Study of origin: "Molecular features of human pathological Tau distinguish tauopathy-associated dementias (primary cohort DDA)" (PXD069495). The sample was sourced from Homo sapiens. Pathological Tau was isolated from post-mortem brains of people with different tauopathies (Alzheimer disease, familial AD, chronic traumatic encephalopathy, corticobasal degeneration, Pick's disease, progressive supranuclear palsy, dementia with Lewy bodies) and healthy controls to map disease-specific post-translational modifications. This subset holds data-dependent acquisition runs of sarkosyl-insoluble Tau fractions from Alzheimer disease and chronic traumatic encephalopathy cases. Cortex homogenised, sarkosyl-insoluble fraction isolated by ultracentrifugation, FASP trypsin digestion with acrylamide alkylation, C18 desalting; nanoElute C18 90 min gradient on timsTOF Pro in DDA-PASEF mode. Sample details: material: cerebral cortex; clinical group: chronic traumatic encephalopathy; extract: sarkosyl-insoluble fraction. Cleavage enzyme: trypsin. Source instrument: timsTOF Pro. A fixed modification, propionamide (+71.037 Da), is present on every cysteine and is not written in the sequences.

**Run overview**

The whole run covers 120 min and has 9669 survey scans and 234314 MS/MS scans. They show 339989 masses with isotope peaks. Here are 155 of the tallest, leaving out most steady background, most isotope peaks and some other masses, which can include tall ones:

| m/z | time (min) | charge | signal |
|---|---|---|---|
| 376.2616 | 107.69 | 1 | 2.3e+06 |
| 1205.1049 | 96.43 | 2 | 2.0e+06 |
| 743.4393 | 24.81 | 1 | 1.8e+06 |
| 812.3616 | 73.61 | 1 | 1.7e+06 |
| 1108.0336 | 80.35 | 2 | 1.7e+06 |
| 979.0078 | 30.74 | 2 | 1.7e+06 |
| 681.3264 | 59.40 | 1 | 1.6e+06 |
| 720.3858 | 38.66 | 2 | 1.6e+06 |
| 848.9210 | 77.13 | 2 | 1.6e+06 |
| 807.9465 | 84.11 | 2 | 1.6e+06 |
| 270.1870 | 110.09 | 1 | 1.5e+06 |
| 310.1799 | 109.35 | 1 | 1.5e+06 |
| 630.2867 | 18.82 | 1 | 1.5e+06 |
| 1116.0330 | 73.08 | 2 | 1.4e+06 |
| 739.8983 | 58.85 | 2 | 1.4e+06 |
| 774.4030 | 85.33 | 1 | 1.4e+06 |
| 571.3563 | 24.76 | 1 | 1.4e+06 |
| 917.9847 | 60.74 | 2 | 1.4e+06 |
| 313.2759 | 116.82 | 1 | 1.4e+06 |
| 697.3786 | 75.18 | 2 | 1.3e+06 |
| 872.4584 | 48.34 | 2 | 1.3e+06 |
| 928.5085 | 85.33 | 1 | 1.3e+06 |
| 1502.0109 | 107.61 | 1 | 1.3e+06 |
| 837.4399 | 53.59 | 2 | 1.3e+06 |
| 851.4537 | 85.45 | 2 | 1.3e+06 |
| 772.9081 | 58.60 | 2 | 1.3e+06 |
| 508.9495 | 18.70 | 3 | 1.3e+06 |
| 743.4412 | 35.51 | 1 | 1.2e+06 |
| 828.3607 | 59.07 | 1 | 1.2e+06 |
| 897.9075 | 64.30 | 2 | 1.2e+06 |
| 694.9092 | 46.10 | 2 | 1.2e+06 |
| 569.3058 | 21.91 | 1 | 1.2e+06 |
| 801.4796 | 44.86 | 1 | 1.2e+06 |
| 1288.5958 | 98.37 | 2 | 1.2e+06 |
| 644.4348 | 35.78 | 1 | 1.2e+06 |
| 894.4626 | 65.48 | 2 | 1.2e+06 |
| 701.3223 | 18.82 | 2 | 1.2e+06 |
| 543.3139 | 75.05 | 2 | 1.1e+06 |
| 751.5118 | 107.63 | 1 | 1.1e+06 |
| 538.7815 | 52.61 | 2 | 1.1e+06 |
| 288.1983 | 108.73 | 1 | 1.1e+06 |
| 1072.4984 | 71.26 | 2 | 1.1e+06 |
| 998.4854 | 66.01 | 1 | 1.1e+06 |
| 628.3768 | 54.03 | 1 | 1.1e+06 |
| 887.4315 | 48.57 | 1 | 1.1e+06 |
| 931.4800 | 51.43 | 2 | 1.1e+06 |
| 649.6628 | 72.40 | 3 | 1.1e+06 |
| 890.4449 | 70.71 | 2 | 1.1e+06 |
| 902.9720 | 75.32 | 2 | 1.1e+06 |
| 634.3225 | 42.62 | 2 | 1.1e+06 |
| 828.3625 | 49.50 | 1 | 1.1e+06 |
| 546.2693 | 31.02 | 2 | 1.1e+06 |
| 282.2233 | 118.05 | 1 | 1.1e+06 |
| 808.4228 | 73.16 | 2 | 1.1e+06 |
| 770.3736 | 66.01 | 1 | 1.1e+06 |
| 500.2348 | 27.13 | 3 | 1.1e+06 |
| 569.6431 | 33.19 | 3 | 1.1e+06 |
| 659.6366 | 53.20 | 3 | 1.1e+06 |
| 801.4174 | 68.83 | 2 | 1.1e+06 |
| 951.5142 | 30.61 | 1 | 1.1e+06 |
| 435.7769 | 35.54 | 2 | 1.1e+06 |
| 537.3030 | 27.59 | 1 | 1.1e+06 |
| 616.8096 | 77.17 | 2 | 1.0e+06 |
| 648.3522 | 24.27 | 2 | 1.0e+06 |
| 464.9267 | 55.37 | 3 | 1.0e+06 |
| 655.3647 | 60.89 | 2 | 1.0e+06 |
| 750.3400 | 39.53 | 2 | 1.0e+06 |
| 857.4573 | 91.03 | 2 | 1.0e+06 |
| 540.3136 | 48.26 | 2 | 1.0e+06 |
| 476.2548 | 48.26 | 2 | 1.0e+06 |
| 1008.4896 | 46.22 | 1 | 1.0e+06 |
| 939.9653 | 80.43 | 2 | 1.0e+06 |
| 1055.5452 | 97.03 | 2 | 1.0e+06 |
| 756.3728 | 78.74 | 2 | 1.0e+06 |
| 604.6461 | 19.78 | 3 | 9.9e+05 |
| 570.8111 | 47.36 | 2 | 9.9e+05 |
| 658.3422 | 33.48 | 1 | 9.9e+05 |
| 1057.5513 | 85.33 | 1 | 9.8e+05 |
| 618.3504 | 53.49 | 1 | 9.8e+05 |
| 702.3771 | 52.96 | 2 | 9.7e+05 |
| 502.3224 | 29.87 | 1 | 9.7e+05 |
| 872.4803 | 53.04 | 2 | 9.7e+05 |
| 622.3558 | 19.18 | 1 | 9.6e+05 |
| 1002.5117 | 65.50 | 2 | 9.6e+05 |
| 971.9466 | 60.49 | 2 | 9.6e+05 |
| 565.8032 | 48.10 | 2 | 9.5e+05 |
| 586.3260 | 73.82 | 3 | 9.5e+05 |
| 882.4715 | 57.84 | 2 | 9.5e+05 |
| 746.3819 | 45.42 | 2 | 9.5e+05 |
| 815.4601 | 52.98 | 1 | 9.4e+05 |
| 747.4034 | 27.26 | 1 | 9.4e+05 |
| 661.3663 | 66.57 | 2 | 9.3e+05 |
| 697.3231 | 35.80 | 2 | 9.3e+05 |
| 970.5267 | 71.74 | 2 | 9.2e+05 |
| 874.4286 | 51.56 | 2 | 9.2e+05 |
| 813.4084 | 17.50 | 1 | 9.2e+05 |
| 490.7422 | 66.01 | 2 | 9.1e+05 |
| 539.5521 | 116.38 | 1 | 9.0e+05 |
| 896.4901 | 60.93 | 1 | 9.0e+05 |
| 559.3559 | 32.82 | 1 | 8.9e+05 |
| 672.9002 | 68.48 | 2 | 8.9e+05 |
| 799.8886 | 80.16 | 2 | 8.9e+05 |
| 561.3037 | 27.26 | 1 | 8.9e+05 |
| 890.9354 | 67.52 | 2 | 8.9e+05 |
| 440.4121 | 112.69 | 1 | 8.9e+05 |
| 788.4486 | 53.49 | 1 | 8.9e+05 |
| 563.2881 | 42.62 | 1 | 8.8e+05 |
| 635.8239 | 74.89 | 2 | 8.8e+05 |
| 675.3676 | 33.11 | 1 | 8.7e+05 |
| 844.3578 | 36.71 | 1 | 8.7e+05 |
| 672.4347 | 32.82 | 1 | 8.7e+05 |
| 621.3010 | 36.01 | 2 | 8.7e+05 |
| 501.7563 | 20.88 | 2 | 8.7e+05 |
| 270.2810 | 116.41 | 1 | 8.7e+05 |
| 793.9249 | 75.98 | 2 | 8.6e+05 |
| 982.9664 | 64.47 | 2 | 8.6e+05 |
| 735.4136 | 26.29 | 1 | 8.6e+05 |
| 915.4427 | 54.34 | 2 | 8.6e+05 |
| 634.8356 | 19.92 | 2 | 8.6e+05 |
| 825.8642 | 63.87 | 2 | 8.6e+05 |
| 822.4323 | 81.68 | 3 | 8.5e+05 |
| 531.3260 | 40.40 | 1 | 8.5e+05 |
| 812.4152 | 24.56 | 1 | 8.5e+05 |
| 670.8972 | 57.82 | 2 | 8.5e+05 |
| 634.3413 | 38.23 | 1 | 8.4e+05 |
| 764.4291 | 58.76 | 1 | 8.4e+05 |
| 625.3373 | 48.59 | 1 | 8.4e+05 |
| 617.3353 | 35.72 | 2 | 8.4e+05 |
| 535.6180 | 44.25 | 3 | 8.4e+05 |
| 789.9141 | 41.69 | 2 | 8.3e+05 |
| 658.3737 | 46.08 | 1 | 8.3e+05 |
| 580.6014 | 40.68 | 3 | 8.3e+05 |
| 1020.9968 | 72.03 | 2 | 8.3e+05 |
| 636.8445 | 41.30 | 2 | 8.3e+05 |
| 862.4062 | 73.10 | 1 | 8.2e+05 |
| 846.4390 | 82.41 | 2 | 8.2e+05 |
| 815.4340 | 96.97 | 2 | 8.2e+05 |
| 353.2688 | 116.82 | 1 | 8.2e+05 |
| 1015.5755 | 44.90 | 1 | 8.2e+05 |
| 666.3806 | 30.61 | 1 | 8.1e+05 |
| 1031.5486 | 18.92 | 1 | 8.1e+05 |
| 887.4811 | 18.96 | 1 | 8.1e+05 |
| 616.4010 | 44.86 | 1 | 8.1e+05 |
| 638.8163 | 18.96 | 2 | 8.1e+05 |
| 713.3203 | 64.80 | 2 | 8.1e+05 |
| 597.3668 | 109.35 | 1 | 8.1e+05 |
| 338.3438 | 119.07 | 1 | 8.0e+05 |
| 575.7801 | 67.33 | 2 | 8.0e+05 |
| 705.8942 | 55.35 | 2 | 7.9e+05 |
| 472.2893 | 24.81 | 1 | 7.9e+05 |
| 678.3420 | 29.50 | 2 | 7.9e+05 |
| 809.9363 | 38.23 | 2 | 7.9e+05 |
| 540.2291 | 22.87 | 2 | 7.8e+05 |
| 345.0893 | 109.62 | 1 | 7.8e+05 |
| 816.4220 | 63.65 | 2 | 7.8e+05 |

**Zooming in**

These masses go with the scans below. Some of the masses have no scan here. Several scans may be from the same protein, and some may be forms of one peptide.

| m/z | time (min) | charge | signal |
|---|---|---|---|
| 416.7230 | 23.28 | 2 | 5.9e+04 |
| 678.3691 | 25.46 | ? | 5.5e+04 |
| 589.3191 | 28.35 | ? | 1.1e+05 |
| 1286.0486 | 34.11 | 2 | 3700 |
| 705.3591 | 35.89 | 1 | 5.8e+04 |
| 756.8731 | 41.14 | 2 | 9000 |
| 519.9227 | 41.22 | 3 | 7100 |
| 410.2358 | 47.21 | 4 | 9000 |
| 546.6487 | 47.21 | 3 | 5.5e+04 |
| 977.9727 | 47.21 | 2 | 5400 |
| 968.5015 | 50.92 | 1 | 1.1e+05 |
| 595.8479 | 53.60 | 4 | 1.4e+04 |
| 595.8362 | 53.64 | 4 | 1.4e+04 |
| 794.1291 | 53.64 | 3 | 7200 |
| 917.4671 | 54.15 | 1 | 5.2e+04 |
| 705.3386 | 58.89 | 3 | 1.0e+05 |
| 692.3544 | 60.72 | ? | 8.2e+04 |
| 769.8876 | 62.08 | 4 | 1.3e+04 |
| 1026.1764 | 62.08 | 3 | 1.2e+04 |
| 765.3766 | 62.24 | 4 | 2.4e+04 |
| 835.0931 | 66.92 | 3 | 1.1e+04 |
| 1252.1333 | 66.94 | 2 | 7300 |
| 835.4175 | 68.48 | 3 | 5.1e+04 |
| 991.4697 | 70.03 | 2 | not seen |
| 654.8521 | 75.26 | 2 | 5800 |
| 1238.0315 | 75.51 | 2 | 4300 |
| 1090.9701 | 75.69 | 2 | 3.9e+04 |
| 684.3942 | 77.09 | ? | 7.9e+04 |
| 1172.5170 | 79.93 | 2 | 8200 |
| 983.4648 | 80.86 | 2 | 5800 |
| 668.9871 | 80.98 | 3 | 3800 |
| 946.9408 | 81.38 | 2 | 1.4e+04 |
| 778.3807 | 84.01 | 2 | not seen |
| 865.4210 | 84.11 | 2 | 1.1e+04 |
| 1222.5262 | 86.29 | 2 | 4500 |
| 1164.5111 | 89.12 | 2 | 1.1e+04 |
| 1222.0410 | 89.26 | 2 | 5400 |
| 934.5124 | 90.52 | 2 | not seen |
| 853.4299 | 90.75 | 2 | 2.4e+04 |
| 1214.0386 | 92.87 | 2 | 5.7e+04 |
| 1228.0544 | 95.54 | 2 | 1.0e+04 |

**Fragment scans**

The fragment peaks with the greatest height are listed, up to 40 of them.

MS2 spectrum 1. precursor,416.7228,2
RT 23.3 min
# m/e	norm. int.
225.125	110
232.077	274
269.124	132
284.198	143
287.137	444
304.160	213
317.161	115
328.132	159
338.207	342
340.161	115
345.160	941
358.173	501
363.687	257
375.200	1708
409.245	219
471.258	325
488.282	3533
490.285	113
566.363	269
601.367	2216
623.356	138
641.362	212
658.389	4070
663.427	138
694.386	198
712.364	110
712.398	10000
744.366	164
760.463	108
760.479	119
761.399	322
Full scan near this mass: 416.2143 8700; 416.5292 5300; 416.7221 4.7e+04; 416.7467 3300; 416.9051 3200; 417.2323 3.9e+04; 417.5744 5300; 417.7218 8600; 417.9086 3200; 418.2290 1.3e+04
Interpretation: CGLLAER
How sure: firm, 99%
Explained peaks: 658.389 y6+, 488.282 y4+, 601.367 y5+, 375.200 y3+, 345.160 b3+, 358.173 y3-NH3+, 287.137 y2-NH3+, 471.258 y4-NH3+, 232.077 b2+, 304.160 y2+, 641.362 y6-NH3+, 284.198 int. GLL, 317.161 a3+

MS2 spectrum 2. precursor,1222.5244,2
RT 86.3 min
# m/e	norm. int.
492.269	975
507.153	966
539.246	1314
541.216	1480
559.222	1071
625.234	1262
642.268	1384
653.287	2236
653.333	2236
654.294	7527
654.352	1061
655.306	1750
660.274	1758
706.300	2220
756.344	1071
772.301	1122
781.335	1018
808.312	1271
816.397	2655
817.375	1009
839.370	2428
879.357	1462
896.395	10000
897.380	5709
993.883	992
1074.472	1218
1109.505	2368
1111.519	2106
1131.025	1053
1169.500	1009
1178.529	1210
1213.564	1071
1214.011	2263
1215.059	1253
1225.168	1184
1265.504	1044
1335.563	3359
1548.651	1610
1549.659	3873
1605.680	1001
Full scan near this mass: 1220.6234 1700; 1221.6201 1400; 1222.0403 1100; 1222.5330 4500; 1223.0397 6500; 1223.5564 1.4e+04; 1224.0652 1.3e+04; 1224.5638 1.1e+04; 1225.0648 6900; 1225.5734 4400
Interpretation: VYINYYDM(ox)N(deam)AANVGWNNSTFA
How sure: fair, 75%
Not ruled out: VYIN(deam)YYDM(ox)NAANVGWNNSTFA, speculative, 5%
These differ only in where the modification sits.
Explained peaks (top candidate): 896.395 y8+, 1335.563 b11+, 816.397 b6+, 839.370 y7+, 1109.505 y10+, 1214.011 p-NH3++, 653.287 y6+, 653.333 b5+, 1548.651 b13+, 879.357 y8-NH3+, 539.246 y5+, 1605.680 b14+

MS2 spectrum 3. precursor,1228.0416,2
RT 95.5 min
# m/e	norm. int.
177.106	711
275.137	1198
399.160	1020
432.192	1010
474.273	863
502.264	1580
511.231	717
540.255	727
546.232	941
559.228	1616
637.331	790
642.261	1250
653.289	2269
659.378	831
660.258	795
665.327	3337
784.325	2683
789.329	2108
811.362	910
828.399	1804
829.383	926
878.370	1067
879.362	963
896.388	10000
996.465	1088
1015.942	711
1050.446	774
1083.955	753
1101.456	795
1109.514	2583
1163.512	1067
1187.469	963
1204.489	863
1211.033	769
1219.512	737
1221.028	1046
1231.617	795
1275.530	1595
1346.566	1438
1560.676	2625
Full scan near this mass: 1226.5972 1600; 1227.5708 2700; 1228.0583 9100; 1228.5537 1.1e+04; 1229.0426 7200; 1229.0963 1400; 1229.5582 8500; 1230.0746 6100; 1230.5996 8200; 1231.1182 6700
Interpretation: no confident match

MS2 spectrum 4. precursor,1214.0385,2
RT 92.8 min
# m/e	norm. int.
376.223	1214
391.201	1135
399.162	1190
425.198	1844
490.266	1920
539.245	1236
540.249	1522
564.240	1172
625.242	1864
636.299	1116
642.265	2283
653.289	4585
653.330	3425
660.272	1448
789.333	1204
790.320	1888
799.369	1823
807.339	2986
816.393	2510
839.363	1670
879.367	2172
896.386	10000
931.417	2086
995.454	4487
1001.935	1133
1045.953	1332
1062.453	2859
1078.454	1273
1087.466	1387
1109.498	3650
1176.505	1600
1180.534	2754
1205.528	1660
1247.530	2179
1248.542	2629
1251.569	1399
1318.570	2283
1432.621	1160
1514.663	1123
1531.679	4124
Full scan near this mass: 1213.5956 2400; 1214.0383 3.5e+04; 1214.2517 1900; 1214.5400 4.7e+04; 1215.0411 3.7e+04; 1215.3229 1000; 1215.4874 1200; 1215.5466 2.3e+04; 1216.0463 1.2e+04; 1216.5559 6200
Interpretation: VYINYYDMNAANVGWNNSTFA
How sure: firm, 99%
Explained peaks: 896.386 y8+, 653.289 y6+, 995.454 y9+, 1531.679 b13+, 1109.498 y10+, 653.330 b5+, 1062.453 b8+, 1180.534 y11+, 1248.542 b10+ isotope, 816.393 b6+, 1318.570 b11+, 1247.530 b10+, 879.367 y8-NH3+, 931.417 b7+, 490.266 b4+, 425.198 y4+, 799.369 b6-NH3+, 839.363 y7+, 1205.528 p-NH3++, 1176.505 b9+, 1251.569 y12+, 539.245 y5+, 376.223 b3+, 1432.621 b12+, 1514.663 b13-NH3+, 636.299 b5-NH3+

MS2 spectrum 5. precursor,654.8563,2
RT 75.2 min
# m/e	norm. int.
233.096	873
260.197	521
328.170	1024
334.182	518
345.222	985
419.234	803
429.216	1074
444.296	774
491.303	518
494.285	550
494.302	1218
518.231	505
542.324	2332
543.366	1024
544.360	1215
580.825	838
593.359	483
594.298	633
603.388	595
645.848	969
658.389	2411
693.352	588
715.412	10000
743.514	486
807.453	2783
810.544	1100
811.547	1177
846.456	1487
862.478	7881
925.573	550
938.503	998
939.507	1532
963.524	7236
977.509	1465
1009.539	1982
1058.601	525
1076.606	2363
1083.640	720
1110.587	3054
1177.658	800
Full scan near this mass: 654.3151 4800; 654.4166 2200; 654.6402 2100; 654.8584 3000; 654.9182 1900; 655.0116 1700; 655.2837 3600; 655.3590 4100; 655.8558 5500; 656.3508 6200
Interpretation: MTLTFGDVVAVR
How sure: firm, 99%
Explained peaks: 715.412 y7+, 862.478 y8+, 963.524 y9+, 658.389 y6+, 1076.606 y10+, 429.216 b4-H2O+, 328.170 b3-H2O+, 543.366 y5+, 345.222 y3+, 645.848 p-H2O++, 233.096 b2+, 580.825 y11-NH3++, 1177.658 y11+, 444.296 y4+, 594.298 b5+, 1058.601 y10-H2O+

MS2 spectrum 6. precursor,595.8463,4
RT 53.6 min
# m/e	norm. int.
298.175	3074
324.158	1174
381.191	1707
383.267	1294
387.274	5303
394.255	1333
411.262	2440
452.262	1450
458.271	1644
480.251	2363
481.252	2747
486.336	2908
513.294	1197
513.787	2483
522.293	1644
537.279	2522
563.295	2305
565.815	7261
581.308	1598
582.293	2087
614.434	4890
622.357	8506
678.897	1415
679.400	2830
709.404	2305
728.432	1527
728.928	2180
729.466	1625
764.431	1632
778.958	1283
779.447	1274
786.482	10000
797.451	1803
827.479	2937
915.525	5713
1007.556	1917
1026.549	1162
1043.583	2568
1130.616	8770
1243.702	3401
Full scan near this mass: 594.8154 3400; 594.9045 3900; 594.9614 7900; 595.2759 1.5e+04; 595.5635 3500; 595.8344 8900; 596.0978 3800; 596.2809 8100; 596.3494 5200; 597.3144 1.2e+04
Interpretation: QVGNVTKPTVIISQEGDKVVIR
How sure: firm, 99%
Explained peaks: 786.482 y7+, 1130.616 y10+, 622.357 y11++, 565.815 y10++, 915.525 y8+, 387.274 y3+, 614.434 y5+, 1243.702 y11+, 298.175 int. PTV, 827.479 y15++, 486.336 y4+, 1043.583 y9+, 513.787 y9-NH3++, 411.262 int. PTVI, 480.251 b5-H2O+, 709.404 b7-H2O+, 728.928 y13++ isotope, 582.293 b6-NH3+, 1007.556 b10-NH3+, 381.191 b4-H2O+, 458.271 y8++, 522.293 y9++, 729.466 y6+, 581.308 b6-H2O+, 728.432 y13++, 678.897 y12++, 778.958 y14++, 513.294 y9-H2O++, 1026.549 y9-NH3+

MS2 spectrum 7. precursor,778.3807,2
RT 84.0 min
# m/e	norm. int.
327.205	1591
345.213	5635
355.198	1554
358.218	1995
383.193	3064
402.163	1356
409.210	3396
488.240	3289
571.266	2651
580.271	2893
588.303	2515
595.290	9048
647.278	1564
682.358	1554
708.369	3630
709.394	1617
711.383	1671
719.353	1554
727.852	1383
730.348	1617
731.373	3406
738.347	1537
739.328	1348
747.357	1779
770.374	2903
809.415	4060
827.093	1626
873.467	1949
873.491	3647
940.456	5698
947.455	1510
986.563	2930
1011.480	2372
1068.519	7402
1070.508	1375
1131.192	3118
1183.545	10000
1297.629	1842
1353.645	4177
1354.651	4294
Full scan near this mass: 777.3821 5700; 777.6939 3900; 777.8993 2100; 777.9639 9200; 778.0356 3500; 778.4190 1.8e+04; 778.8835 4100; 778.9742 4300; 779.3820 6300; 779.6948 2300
Interpretation: TTGIDGAMTIWDFK
How sure: firm, 99%
Explained peaks: 1183.545 y10+, 595.290 y4+, 1068.519 y9+, 940.456 y7+, 1354.651 y12+ isotope, 1353.645 y12+, 809.415 y6+, 708.369 y5+, 409.210 y3+, 488.240 b5+, 1011.480 y8+, 355.198 b4-H2O+, 727.852 y13++

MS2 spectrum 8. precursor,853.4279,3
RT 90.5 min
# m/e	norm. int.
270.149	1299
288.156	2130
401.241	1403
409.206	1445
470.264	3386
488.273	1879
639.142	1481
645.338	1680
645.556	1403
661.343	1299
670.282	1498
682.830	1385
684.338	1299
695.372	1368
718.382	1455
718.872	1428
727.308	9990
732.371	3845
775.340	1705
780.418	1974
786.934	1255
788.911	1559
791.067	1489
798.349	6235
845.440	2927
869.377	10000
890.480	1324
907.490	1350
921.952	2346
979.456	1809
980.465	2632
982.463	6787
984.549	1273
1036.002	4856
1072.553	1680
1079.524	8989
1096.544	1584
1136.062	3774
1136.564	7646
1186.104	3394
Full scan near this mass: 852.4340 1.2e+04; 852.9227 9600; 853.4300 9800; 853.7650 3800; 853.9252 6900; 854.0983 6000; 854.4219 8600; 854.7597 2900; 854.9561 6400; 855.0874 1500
Interpretation: STVLSLDWHPNNVLLAAGSCDFK
How sure: firm, 99%
Explained peaks: 869.377 y8+, 727.308 y6+, 1079.524 y19++, 1136.564 b10+, 982.463 y9+, 798.349 y7+, 1036.002 y18++, 732.371 b13++, 1136.062 y20++, 470.264 b5-H2O+, 845.440 b15++, 921.952 y16++, 288.156 b3+, 488.273 b5+, 979.456 y17++, 788.911 b14++, 670.282 y5+, 409.206 y3+, 401.241 b4+, 682.830 b12++, 907.490 b17-H2O++, 270.149 b3-H2O+

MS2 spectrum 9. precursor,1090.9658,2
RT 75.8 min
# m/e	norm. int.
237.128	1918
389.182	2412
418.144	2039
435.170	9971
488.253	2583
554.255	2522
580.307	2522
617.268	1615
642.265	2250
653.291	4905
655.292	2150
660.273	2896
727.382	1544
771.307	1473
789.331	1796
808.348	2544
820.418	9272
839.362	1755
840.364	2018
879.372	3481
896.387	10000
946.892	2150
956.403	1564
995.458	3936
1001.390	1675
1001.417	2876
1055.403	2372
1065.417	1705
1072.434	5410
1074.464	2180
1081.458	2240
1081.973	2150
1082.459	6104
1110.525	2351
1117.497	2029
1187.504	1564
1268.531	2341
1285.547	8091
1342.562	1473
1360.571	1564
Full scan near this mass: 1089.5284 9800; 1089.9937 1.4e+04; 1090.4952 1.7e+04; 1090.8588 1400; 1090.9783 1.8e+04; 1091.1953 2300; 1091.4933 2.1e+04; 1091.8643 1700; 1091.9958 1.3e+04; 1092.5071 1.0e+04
Against scan 4, this peptide measures about 246.15 Da lighter. Shared peaks include that scan's y6+, y7+, y8+ and y9+. Shifted by that mass: scan 4's b10+ to 1001.390 (b8+ here), b11+ to 1072.434 (b9+ here), b13+ to 1285.547 (b11+ here).
Interpretation: INYYDM(ox)NAANVGWNNSTFA
How sure: good, 90%
Explained peaks: 896.387 y8+, 1285.547 b11+, 1082.459 p-NH3++, 1072.434 b9+, 653.291 y6+, 995.458 y9+, 879.372 y8-NH3+, 554.255 b4+, 1055.403 b9-NH3+, 1268.531 b11-NH3+, 1081.973 p-H2O++, 237.128 y2+, 839.362 y7+, 1001.390 b8+, 1342.562 b12+

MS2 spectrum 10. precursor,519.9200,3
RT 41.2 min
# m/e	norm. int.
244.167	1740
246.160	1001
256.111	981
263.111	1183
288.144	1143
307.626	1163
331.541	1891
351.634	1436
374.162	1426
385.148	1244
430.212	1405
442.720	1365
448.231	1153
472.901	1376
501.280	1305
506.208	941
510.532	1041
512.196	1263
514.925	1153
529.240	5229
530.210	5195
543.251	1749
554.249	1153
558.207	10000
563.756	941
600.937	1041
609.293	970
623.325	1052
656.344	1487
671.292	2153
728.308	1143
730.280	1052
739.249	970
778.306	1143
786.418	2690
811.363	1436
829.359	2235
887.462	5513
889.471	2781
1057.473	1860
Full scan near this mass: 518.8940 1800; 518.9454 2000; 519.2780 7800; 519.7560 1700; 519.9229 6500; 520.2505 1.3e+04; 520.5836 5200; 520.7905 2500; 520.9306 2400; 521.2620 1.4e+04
Interpretation: EHN(-nh3)GHITGIDWAPK
How sure: speculative, 35%
Explained peaks: 558.207 b5+, 887.462 y8+, 529.240 b10++, 530.210 a5+, 786.418 y7+, 829.359 b8+, 671.292 b6+, 1057.473 b10+, 244.167 y2+, 501.280 y4+

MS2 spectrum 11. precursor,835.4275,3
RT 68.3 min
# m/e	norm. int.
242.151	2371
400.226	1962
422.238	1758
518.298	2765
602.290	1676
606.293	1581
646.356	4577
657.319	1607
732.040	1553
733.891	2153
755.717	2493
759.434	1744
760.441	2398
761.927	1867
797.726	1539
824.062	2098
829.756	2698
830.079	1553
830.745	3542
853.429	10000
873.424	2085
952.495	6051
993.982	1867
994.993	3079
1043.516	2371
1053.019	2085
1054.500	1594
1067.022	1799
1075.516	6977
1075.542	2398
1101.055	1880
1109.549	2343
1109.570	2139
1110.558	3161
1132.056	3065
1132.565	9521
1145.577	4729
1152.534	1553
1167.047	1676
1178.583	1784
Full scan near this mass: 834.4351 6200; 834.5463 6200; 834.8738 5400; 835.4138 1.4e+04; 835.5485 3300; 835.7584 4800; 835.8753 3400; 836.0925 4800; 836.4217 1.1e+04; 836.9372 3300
Interpretation: NTALETLHQN(deam)SITQVSIYEVDK
How sure: tentative, 40%
Not ruled out: NTALETLHQNSITQ(deam)VSIYEVDK, speculative, 10%; NTALETLHQ(deam)NSITQVSIYEVDK, speculative, 10%
These differ only in where the modification sits.
Explained peaks (top candidate): 853.429 y7+, 952.495 y8+, 829.756 p-NH3+++, 1109.570 y19++, 1053.019 y18++, 400.226 b4+, 1101.055 y19-NH3++

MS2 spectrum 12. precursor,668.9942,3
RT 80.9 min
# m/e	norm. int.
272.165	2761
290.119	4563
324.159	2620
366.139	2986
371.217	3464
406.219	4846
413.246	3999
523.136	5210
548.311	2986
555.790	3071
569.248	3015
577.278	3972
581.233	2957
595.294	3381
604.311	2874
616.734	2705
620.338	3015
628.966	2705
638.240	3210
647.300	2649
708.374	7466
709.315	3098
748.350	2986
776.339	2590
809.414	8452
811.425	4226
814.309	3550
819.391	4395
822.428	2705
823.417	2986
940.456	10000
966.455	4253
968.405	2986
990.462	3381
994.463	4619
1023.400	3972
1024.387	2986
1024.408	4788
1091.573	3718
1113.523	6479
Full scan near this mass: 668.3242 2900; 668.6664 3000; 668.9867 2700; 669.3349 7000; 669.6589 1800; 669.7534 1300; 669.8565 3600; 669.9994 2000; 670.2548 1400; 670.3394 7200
Against scan 7, the neutral mass is about 449.21 Da heavier. Shared peaks include scan 7's y4+, y5+, y6+ and y7+.
Interpretation: KFCTTGIDGAMTIWDFK
How sure: good, 90%
Explained peaks: 940.456 y7+, 809.414 y6+, 708.374 y5+, 994.463 b9+, 577.278 y4-H2O+, 595.294 y4+, 822.428 b7+

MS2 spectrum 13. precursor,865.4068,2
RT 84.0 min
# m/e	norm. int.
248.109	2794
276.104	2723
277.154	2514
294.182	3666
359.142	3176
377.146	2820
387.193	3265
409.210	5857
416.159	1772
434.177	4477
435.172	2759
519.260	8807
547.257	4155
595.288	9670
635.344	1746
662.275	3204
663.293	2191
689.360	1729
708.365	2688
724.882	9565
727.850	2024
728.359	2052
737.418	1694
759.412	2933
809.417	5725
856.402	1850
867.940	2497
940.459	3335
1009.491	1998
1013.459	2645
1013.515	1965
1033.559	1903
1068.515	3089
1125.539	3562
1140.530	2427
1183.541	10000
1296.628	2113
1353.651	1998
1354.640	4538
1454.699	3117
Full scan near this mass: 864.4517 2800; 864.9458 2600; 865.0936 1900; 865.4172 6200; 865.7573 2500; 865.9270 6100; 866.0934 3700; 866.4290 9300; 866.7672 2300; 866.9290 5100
Relative to scan 7, this peptide measures about 174.05 Da heavier. Recurring here: scan 7's y4+, y5+, y6+, y7+, y9+, y10+, y12+ and y13++.
Interpretation: CTTGIDGAMTIWDFK
How sure: firm, 99%
Explained peaks: 1183.541 y10+, 595.288 y4+, 519.260 a5+, 409.210 y3+, 809.417 y6+, 434.177 b4+, 547.257 b5+, 294.182 y2+, 940.459 y7+, 662.275 b6+, 359.142 b3-H2O+, 1454.699 y13+, 1068.515 y9+, 377.146 b3+, 248.109 a2+, 276.104 b2+, 708.365 y5+, 277.154 y2-NH3+, 1296.628 y11+, 727.850 y13++, 1353.651 y12+, 856.402 p-H2O++, 416.159 b4-H2O+

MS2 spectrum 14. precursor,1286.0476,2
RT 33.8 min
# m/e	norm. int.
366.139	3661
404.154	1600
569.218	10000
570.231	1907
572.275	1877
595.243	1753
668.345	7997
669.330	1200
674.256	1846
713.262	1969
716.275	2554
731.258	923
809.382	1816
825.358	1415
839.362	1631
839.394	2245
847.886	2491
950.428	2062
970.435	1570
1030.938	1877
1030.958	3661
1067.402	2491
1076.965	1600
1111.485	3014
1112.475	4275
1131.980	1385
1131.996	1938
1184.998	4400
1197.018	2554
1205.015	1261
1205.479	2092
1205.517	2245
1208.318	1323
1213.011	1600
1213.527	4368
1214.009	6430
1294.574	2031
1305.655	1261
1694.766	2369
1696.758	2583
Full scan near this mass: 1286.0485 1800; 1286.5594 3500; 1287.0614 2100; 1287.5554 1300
Interpretation: none found

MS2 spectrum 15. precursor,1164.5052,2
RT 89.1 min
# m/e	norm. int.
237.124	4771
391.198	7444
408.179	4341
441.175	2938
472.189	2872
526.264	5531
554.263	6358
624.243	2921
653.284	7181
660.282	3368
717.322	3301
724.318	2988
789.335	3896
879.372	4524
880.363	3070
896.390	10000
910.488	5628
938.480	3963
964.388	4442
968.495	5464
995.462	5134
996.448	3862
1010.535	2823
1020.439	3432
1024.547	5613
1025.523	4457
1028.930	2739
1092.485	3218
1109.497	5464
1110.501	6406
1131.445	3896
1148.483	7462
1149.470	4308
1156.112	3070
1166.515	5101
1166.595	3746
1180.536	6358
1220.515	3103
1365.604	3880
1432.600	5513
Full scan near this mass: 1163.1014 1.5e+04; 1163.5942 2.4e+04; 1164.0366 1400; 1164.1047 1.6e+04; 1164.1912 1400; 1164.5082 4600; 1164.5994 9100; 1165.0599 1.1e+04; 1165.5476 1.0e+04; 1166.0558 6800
Relative to scan 4, the neutral mass is about 99.07 Da lighter. The peaks in common include scan 4's y6+, y8+, y9+, y10+ and y11+. Moved by the same mass: scan 4's b4+ to 391.198 (b3+ here), b5+ to 554.263 (b4+ here), b6+ to 717.322 (b5+ here), b10+ to 1148.483 (b9+ here), b13+ to 1432.600 (b12+ here).
Interpretation: YINYYDMNAANVGWNNSTFA
How sure: firm, 99%
Explained peaks: 896.390 y8+, 1148.483 b9+, 391.198 b3+, 653.284 y6+, 1110.501 y10+ isotope, 554.263 b4+, 1180.536 y11+, 526.264 a4+, 1432.600 b12+, 1109.497 y10+, 995.462 y9+, 237.124 y2+, 879.372 y8-NH3+, 1131.445 b9-NH3+, 1365.604 y13+, 717.322 b5+, 1092.485 y10-NH3+, 441.175 int. NYY

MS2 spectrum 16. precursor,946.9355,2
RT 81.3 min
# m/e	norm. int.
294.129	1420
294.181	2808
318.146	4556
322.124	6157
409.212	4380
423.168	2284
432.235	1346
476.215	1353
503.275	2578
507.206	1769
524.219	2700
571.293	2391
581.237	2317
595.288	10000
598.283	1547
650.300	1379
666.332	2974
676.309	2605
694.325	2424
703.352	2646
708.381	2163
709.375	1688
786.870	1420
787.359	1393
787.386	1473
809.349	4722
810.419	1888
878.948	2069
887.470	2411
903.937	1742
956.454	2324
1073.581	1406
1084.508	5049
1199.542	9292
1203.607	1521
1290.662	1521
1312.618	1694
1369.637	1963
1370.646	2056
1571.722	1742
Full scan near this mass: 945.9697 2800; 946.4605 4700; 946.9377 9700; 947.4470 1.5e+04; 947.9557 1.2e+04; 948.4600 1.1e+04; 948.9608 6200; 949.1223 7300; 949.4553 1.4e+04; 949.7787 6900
Relative to scan 13, this peptide measures about 163.06 Da heavier. The peaks in common include that scan's y2+, y3+, y4+ and y5+.
Interpretation: FCTTGIDGAM(ox)TIWDFK
How sure: firm, 99%
Explained peaks: 595.288 y4+, 1199.542 y10+, 322.124 b2+, 1084.508 y9+, 809.349 b7+, 409.212 y3+, 666.332 a6+, 294.181 y2+, 524.219 b4+, 676.309 b6-H2O+, 694.325 b6+, 956.454 y7+, 581.237 b5+, 423.168 b3+, 708.381 y5+, 1370.646 y12+ isotope, 1369.637 y12+, 1571.722 y14+, 1312.618 y11+, 294.129 a2+

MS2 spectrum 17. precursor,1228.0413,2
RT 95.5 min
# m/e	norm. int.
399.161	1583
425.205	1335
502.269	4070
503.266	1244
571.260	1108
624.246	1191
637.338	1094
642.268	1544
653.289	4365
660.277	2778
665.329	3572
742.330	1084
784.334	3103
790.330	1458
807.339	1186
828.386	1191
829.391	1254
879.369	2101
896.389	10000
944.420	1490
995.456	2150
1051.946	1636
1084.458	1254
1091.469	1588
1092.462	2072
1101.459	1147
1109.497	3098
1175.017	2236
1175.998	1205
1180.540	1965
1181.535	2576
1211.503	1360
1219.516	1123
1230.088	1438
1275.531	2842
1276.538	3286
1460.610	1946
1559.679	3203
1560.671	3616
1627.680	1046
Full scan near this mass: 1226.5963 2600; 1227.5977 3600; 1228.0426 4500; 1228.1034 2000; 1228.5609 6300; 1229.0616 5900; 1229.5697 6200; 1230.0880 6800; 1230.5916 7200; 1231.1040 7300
Interpretation: no reliable match

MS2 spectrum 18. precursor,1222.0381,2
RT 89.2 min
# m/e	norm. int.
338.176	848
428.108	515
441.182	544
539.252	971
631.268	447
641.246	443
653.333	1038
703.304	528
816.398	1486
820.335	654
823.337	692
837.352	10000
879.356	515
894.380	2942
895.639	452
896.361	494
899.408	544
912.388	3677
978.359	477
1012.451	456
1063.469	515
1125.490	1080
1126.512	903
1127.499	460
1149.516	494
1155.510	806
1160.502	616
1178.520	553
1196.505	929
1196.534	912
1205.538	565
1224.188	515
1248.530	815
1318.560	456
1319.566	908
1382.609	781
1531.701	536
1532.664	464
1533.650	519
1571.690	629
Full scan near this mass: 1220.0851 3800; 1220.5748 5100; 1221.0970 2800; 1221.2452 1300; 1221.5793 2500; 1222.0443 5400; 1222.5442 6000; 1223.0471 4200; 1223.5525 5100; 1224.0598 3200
Interpretation: VYINYYDMNAANVGW(ox)NNSTFA
How sure: tentative, 40%
Explained peaks: 837.352 y7-H2O+, 912.388 y8+, 894.380 y8-H2O+, 816.398 b6+, 1125.490 y10+, 653.333 b5+, 539.252 y5+, 1196.534 y11+, 338.176 y3+, 1571.690 b14-NH3+, 1178.520 y11-H2O+, 441.182 int. NYY, 1531.701 b13+, 1318.560 b11+

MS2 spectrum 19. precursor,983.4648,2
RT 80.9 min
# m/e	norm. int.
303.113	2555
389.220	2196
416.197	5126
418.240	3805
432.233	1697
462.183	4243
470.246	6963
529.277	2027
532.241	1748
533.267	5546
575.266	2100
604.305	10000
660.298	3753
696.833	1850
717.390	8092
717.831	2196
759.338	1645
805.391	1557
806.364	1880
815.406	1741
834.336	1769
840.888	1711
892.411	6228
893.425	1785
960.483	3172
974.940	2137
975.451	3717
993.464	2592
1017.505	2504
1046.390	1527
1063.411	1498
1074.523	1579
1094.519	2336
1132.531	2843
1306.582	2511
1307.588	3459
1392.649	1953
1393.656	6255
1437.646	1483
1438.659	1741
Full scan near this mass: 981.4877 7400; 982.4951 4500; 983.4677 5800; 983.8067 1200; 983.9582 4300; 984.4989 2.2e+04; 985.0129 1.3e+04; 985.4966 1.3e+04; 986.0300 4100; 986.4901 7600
Interpretation: CQLLDDLTTSEMEQLR
How sure: firm, 99%
Explained peaks: 604.305 y10++, 892.411 y7+, 416.197 b3+, 975.451 y8-H2O+, 993.464 y8+, 303.113 b2+, 1094.519 y9+, 529.277 b4+, 1438.659 y12+ isotope, 759.338 b6+, 1074.523 b9+, 805.391 y6+, 1437.646 y12+

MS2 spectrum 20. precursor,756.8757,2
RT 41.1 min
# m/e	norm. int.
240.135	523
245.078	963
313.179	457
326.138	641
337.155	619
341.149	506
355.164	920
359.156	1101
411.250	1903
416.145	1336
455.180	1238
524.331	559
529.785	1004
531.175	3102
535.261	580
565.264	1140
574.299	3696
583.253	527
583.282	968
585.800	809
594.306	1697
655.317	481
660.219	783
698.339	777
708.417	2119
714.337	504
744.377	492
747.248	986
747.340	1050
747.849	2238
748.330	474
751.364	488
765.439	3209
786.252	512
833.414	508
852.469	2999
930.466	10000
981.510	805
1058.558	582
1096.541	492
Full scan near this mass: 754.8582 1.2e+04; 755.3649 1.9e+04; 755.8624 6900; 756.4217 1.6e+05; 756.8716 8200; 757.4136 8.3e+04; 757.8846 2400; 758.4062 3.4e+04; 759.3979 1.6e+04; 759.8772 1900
Interpretation: (pyro)-EVDEKPASTPWGSK
How sure: tentative, 40%
Explained peaks: 930.466 y9+, 574.299 y5+, 594.306 y11++, 455.180 b4+, 565.264 b5-H2O+, 529.785 y10++, 245.078 int. DE, 585.800 y11-NH3++, 326.138 b3+, 1058.558 y10+, 833.414 y8+, 744.377 y7-H2O+, 751.364 b7+

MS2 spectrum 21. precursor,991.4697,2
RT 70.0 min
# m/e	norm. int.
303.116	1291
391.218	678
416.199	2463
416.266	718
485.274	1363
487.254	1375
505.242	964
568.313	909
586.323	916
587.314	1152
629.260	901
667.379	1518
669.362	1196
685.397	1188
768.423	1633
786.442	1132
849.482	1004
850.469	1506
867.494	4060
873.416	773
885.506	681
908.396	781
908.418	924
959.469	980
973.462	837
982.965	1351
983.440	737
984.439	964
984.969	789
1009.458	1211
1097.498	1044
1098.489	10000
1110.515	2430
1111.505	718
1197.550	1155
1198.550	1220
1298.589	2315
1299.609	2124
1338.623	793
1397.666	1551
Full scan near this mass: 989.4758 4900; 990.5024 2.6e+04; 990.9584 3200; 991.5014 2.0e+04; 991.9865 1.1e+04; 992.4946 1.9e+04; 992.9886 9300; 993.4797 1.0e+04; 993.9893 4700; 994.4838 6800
Against scan 19, the neutral mass is about 16.01 Da heavier. Shared peaks include scan 19's b2+ and b3+. Moved by the same mass: that scan's y7+ to 908.418, y8+ to 1009.458, y9+ to 1110.515.
Interpretation: CQLLDDLTTSEM(ox)EQLR
How sure: good, 90%
Explained peaks: 416.199 b3+, 1110.515 y9+, 982.965 p-NH3++, 303.116 b2+, 1009.458 y8+, 959.469 p-CH4SO++, 505.242 y8++, 908.418 y7+, 973.462 b8+, 1338.623 y11+, 416.266 y3+

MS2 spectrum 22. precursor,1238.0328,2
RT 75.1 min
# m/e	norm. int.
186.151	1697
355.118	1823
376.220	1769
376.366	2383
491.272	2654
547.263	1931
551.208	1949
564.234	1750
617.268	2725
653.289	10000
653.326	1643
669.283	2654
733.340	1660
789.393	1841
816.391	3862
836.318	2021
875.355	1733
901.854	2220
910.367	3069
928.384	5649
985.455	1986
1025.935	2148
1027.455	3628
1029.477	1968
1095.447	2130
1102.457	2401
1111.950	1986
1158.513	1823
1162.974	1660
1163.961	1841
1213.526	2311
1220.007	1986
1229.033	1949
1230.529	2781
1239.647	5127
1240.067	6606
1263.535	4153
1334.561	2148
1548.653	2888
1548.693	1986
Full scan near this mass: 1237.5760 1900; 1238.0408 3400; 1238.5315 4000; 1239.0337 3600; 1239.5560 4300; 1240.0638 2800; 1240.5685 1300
Interpretation: VYINYYDM(ox)NAANVGW(diox)NNSTFA
How sure: tentative, 40%
Explained peaks: 653.289 y6+, 928.384 y8+, 1263.535 b10+, 816.391 b6+, 1027.455 y9+, 910.367 y8-H2O+, 1334.561 b11+, 1229.033 p-H2O++, 376.220 b3+, 653.326 b5+

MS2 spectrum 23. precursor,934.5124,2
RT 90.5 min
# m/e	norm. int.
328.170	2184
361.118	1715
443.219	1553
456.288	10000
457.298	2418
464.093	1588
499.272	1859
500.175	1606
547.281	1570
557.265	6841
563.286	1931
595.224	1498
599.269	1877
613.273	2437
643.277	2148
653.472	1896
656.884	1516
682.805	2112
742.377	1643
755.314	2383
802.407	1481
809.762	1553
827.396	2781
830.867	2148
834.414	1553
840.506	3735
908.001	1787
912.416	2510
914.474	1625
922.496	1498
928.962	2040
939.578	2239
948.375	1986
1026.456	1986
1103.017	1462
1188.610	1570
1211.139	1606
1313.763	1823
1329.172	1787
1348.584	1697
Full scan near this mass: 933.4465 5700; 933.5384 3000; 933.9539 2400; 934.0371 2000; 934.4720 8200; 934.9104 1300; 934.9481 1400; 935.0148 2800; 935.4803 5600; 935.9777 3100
Interpretation: SQLNNPQFVWVVPALR
How sure: fair, 80%
Explained peaks: 456.288 y4+, 557.265 b5+, 840.506 y7+, 912.416 b8-NH3+, 939.578 y8+, 443.219 b4+

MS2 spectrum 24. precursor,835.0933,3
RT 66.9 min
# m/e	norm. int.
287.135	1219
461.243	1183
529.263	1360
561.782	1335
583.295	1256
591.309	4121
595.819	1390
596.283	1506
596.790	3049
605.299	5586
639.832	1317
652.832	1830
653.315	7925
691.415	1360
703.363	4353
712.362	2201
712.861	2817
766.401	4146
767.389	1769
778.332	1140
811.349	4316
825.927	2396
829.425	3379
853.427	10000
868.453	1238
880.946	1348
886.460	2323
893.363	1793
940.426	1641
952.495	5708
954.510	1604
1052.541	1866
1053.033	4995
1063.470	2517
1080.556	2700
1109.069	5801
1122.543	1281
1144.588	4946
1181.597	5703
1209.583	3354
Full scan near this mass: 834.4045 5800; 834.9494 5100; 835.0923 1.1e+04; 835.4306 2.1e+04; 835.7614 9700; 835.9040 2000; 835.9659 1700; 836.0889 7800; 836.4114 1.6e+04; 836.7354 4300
Interpretation: NTALETLHQNSITQVSIYEVDK
How sure: firm, 99%
Explained peaks: 853.427 y7+, 653.315 y5+, 1109.069 y19++, 952.495 y8+, 1181.597 y10+, 605.299 b11++, 1144.588 y20++, 703.363 b13-H2O++, 766.401 y6+, 591.309 y10++, 829.425 p-NH3+++, 1209.583 b11+, 596.790 b11-NH3++, 712.861 b13++ isotope, 1080.556 y9+, 825.927 b15++, 712.362 b13++, 1052.541 y18++, 652.832 b12-H2O++, 767.389 b14-H2O++, 596.283 b11-H2O++, 529.263 b5+, 880.946 y15++, 561.782 b10++, 1122.543 b10+, 287.135 b3+

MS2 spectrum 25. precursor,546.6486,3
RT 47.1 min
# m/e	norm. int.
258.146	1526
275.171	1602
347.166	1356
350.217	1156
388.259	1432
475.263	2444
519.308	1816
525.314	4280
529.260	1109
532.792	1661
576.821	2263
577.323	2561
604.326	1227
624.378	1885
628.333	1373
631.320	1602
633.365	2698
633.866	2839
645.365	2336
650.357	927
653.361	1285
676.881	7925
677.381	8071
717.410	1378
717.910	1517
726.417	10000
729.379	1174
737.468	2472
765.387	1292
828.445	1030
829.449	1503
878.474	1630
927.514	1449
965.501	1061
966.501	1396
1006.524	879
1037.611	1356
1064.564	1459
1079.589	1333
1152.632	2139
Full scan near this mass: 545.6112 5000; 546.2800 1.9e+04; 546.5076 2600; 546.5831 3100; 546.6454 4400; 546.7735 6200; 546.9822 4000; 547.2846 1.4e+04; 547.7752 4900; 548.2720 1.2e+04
Interpretation: SVVSLDGDKLVHIQK
How sure: firm, 99%
Explained peaks: 726.417 y13++, 677.381 y12++ isotope, 676.881 y12++, 525.314 y4+, 633.866 y11++ isotope, 633.365 y11++, 577.323 y10++ isotope, 737.468 y6+, 576.821 y10++, 1152.632 y10+, 624.378 y5+, 519.308 y9++, 275.171 y2+, 258.146 y2-NH3+, 717.910 y13-NH3++, 388.259 y3+, 717.410 y13-H2O++, 1037.611 y9+, 350.217 int. LVH

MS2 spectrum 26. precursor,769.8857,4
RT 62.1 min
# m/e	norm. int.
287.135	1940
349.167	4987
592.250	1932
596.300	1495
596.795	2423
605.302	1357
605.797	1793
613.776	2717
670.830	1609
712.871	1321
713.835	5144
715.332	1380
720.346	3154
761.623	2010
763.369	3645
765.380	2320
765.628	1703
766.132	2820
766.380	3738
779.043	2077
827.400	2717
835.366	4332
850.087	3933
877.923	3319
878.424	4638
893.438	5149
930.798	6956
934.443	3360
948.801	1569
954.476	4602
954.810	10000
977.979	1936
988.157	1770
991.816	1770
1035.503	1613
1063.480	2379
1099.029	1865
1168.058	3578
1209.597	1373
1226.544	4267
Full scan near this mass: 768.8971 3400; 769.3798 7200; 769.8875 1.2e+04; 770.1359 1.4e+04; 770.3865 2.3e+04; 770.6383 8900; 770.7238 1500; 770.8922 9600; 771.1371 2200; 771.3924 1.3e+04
Against scan 24, this peptide measures about 573.26 Da heavier. The peaks in common include that scan's b3+, b11+ and b11++. Shifted by that mass, divided by the ion's charge: that scan's y5+ to 1226.544 (y9+ here), y10++ to 877.923 (y14++ here).
Interpretation: NTALETLHQNSITQVSIYEVDKQDCR
How sure: firm, 99%
Explained peaks: 954.810 y24+++ isotope, 930.798 y23+++, 713.835 y11++, 349.167 y2+, 878.424 y14++ isotope, 954.476 y24+++, 835.366 y6+, 1226.544 y9+, 850.087 y21+++, 763.369 y12++, 934.443 y7+, 877.923 y14++, 720.346 y5+, 613.776 y9++, 827.400 y13++, 1063.480 y8+, 765.380 p-H2O++++, 287.135 b3+, 977.979 y16++, 592.250 y4+, 1099.029 y18++, 988.157 y25+++, 765.628 p-NH3++++, 1209.597 b11+, 605.302 b11++

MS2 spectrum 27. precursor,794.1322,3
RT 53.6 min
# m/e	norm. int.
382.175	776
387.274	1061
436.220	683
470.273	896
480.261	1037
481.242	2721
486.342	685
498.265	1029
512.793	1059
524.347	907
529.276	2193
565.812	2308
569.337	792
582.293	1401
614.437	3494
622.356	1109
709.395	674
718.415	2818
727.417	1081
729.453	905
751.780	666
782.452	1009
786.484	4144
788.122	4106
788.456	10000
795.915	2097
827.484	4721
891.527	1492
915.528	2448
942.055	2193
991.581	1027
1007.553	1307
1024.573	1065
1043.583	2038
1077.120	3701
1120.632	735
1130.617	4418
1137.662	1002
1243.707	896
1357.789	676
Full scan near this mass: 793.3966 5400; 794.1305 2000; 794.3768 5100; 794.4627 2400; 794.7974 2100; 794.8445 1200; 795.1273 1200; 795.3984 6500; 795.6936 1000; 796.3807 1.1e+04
The same neutral mass as scan 6, at another charge and at about the same time. Shared peaks include that scan's y7+, y8+, y9+, y10+, y10++, y11+, y11++ and y15++.
Interpretation: QVGNVTKPTVIISQEGDKVVIR
How sure: firm, 99%
Explained peaks: 788.456 p-NH3+++, 827.484 y15++, 1130.617 y10+, 786.484 y7+, 788.122 p-H2O+++, 1077.120 y20++, 614.437 y5+, 718.415 y20+++, 481.242 b5-NH3+, 915.528 y8+, 565.812 y10++, 942.055 y17++, 1043.583 y9+, 891.527 y16++, 582.293 b6-NH3+, 1007.553 b10-NH3+, 622.356 y11++, 727.417 b7+, 1024.573 b10+, 387.274 y3+, 512.793 b10++, 480.261 b5-H2O+, 498.265 b5+, 991.581 y18++, 1137.662 b11+, 524.347 int. PTVII, 729.453 y6+, 470.273 a5+, 1243.707 y11+, 569.337 b11++, 382.175 b4-NH3+, 1120.632 b11-NH3+, 486.342 y4+, 709.395 b7-H2O+

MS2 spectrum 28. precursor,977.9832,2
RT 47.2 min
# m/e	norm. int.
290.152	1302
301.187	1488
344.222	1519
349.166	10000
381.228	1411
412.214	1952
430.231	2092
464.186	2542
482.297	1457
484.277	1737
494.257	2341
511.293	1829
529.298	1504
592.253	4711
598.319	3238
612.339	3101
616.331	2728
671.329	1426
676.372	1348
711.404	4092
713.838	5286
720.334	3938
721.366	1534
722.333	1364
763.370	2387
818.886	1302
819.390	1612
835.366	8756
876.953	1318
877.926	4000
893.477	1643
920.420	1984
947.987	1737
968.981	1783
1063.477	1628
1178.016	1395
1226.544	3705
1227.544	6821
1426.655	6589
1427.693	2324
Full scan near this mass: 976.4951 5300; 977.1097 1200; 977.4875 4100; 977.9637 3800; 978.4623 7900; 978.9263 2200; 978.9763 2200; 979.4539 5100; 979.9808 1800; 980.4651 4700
Compared with scan 26, the neutral mass is about 1121.56 Da lighter. Shared peaks include that scan's y4+, y5+, y6+, y8+, y9+, y11++, y12++ and y14++.
Interpretation: SITQVSIYEVDKQDCR
How sure: firm, 99%
Explained peaks: 349.166 y2+, 835.366 y6+, 1426.655 y11+, 713.838 y11++, 592.253 y4+, 711.404 b7-H2O+, 877.926 y14++, 720.334 y5+, 1226.544 y9+, 598.319 b6-H2O+, 616.331 b6+, 464.186 y3+, 763.370 y12++, 430.231 b4+, 412.214 b4-H2O+, 511.293 b5-H2O+, 968.981 p-H2O++, 1063.477 y8+, 819.390 y13-NH3++ isotope, 529.298 b5+, 818.886 y13-NH3++

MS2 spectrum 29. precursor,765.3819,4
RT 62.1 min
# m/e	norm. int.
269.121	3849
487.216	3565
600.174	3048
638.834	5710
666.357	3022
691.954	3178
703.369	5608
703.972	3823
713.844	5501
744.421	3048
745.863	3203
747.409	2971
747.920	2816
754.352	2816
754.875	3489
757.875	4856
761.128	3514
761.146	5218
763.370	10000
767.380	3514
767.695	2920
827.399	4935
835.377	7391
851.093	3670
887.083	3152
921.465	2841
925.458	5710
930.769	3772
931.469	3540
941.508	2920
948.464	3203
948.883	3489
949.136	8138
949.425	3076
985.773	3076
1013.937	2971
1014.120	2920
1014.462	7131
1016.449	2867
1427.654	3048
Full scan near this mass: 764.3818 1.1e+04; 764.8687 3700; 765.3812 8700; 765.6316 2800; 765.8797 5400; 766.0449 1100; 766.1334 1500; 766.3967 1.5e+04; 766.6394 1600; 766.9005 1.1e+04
Interpretation: not identified

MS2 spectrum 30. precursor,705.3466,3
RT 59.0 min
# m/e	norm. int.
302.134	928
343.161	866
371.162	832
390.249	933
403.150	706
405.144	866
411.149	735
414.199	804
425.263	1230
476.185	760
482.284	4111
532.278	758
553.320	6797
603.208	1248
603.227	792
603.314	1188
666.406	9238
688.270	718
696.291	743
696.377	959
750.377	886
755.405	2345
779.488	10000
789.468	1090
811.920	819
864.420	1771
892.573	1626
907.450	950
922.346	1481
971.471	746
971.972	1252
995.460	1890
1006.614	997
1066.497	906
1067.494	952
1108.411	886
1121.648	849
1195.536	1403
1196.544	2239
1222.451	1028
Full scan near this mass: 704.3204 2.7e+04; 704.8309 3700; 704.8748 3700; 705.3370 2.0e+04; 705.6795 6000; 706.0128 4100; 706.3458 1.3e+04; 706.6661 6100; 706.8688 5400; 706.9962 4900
Interpretation: TAECETSEADNILLAGHLR
How sure: firm, 99%
Explained peaks: 779.488 y7+, 666.406 y6+, 553.320 y5+, 482.284 y4+, 755.405 y14++, 892.573 y8+, 922.346 b8+, 971.972 y17++ isotope, 425.263 y3+, 1222.451 b11+, 1006.614 y9+, 390.249 y7++, 302.134 b3+, 1108.411 b10+, 405.144 int. CET, 1121.648 y10+, 476.185 b4+, 971.471 y17++
Looks chimeric with: NVEAMNFADIER [z=2] - 343.161 b3+, 414.199 b4+, 603.314 y5+, 750.377 y6+, 864.420 y7+, 995.460 y8+, 1066.497 y9+, 1195.536 y10+

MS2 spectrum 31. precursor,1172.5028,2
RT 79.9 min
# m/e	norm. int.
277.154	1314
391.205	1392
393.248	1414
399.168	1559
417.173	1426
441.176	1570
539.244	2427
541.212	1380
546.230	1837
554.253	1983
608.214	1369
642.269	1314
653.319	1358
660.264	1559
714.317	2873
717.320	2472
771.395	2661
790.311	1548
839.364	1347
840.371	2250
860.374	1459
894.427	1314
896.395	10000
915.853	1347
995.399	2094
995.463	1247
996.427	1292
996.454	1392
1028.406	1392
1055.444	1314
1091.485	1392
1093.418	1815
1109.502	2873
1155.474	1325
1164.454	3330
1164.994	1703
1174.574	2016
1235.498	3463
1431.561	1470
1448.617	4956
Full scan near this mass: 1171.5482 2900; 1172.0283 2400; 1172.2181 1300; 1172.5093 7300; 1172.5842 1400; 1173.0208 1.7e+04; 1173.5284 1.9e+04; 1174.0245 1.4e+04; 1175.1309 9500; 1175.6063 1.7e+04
Against scan 15, this peptide measures about 16.00 Da heavier. Recurring here: that scan's b3+, b4+, b5+, y8+, y9+ and y10+. Moved by the same mass: scan 15's b9+ to 1164.454, b12+ to 1448.617.
Interpretation: YINYYDM(ox)NAANVGWNNSTFA
How sure: firm, 99%
Explained peaks: 896.395 y8+, 1448.617 b12+, 1235.498 b10+, 1164.454 b9+, 1109.502 y10+, 717.320 b5+, 539.244 y5+, 554.253 b4+, 1093.418 b8+, 441.176 int. NYY, 1431.561 b12-NH3+, 417.173 int. NNST, 391.205 b3+, 1091.485 y10-H2O+, 839.364 y7+, 277.154 b2+, 995.463 y9+

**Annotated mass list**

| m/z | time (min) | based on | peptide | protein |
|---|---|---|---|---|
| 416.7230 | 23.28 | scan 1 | CGLLAER | MIF |
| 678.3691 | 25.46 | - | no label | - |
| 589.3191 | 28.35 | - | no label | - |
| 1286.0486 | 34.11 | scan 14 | no label | - |
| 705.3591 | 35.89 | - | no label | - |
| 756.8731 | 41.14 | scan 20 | (pyro)-EVDEKPASTPWGSK (only a guess) | ARPC1A, if the peptide is right |
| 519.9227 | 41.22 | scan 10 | EHN(-nh3)GHITGIDWAPK (only a guess) | ARPC1A, if the peptide is right |
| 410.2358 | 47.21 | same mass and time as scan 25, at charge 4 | SVVSLDGDKLVHIQK | FABP7 |
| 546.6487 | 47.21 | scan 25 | SVVSLDGDKLVHIQK | FABP7 |
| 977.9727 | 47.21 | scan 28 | SITQVSIYEVDKQDCR | ARPC1A |
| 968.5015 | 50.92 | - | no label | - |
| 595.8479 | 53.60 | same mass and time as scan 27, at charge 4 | QVGNVTKPTVIISQEGDKVVIR | FABP7 |
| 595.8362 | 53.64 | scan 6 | QVGNVTKPTVIISQEGDKVVIR | FABP7 |
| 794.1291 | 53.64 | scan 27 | QVGNVTKPTVIISQEGDKVVIR | FABP7 |
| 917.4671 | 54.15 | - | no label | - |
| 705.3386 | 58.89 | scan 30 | TAECETSEADNILLAGHLR | USP24 |
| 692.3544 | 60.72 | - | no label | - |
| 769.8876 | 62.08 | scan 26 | NTALETLHQNSITQVSIYEVDKQDCR | ARPC1A |
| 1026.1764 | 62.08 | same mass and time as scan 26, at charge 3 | NTALETLHQNSITQVSIYEVDKQDCR | ARPC1A |
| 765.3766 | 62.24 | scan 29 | no label | - |
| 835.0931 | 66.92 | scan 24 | NTALETLHQNSITQVSIYEVDK | ARPC1A |
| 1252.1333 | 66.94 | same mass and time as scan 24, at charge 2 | NTALETLHQNSITQVSIYEVDK | ARPC1A |
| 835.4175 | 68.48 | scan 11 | NTALETLHQN(deam)SITQVSIYEVDK (only a guess) | ARPC1A, if the peptide is right |
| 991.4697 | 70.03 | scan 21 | CQLLDDLTTSEM(ox)EQLR | USP24 |
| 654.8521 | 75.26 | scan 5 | MTLTFGDVVAVR | FABP7 |
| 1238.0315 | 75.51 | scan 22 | VYINYYDM(ox)NAANVGW(diox)NNSTFA (only a guess) | MIF, if the peptide is right |
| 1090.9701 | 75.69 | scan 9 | INYYDM(ox)NAANVGWNNSTFA | MIF |
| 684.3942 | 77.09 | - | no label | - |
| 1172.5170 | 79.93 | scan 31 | YINYYDM(ox)NAANVGWNNSTFA | MIF |
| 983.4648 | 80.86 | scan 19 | CQLLDDLTTSEMEQLR | USP24 |
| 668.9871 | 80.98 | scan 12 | KFCTTGIDGAMTIWDFK | ARPC1A |
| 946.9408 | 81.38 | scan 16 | FCTTGIDGAM(ox)TIWDFK | ARPC1A |
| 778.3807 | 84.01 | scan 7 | TTGIDGAMTIWDFK | ARPC1A |
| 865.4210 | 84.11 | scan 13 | CTTGIDGAMTIWDFK | ARPC1A |
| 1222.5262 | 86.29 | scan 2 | VYINYYDM(ox)N(deam)AANVGWNNSTFA (uncertain) | MIF, if the peptide is right |
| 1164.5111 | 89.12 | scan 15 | YINYYDMNAANVGWNNSTFA | MIF |
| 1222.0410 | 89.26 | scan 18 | VYINYYDMNAANVGW(ox)NNSTFA (only a guess) | MIF, if the peptide is right |
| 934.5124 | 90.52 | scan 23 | SQLNNPQFVWVVPALR (uncertain) | USP24, if the peptide is right |
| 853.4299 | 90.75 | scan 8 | STVLSLDWHPNNVLLAAGSCDFK | ARPC1A (or a close relative) |
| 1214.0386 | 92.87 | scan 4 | VYINYYDMNAANVGWNNSTFA | MIF |
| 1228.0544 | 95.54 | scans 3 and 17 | no label | - |

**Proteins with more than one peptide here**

- Scans 1, 4, 9, 15 and 31: 4 peptides of Macrophage migration inhibitory factor (MIF, P14174). These scans cover residues 81-87 and 95-115 of its 115 residues. Scans 2, 18 and 22 may belong here too.
- Scans 5, 6, 25 and 27: 3 peptides of Fatty acid-binding protein, brain (FABP7, O15540). These scans cover residues 32-53, 83-97 and 116-127 of its 132 residues.
- Scans 7, 8, 12, 13, 16, 24, 26 and 28: 8 peptides of Actin-related protein 2/3 complex subunit 1A (ARPC1A, Q92747). These scans cover residues 143-165 and 316-358 of its 370 residues. 1 of the peptides could also come from a close relative. Scans 10, 11 and 20 may belong here too.
- Scans 19, 21 and 30: 2 peptides of Ubiquitin carboxyl-terminal hydrolase 24 (USP24, Q9UPU5). These scans cover residues 1516-1531 and 1553-1571 of its 2620 residues. Scan 23 may belong here too.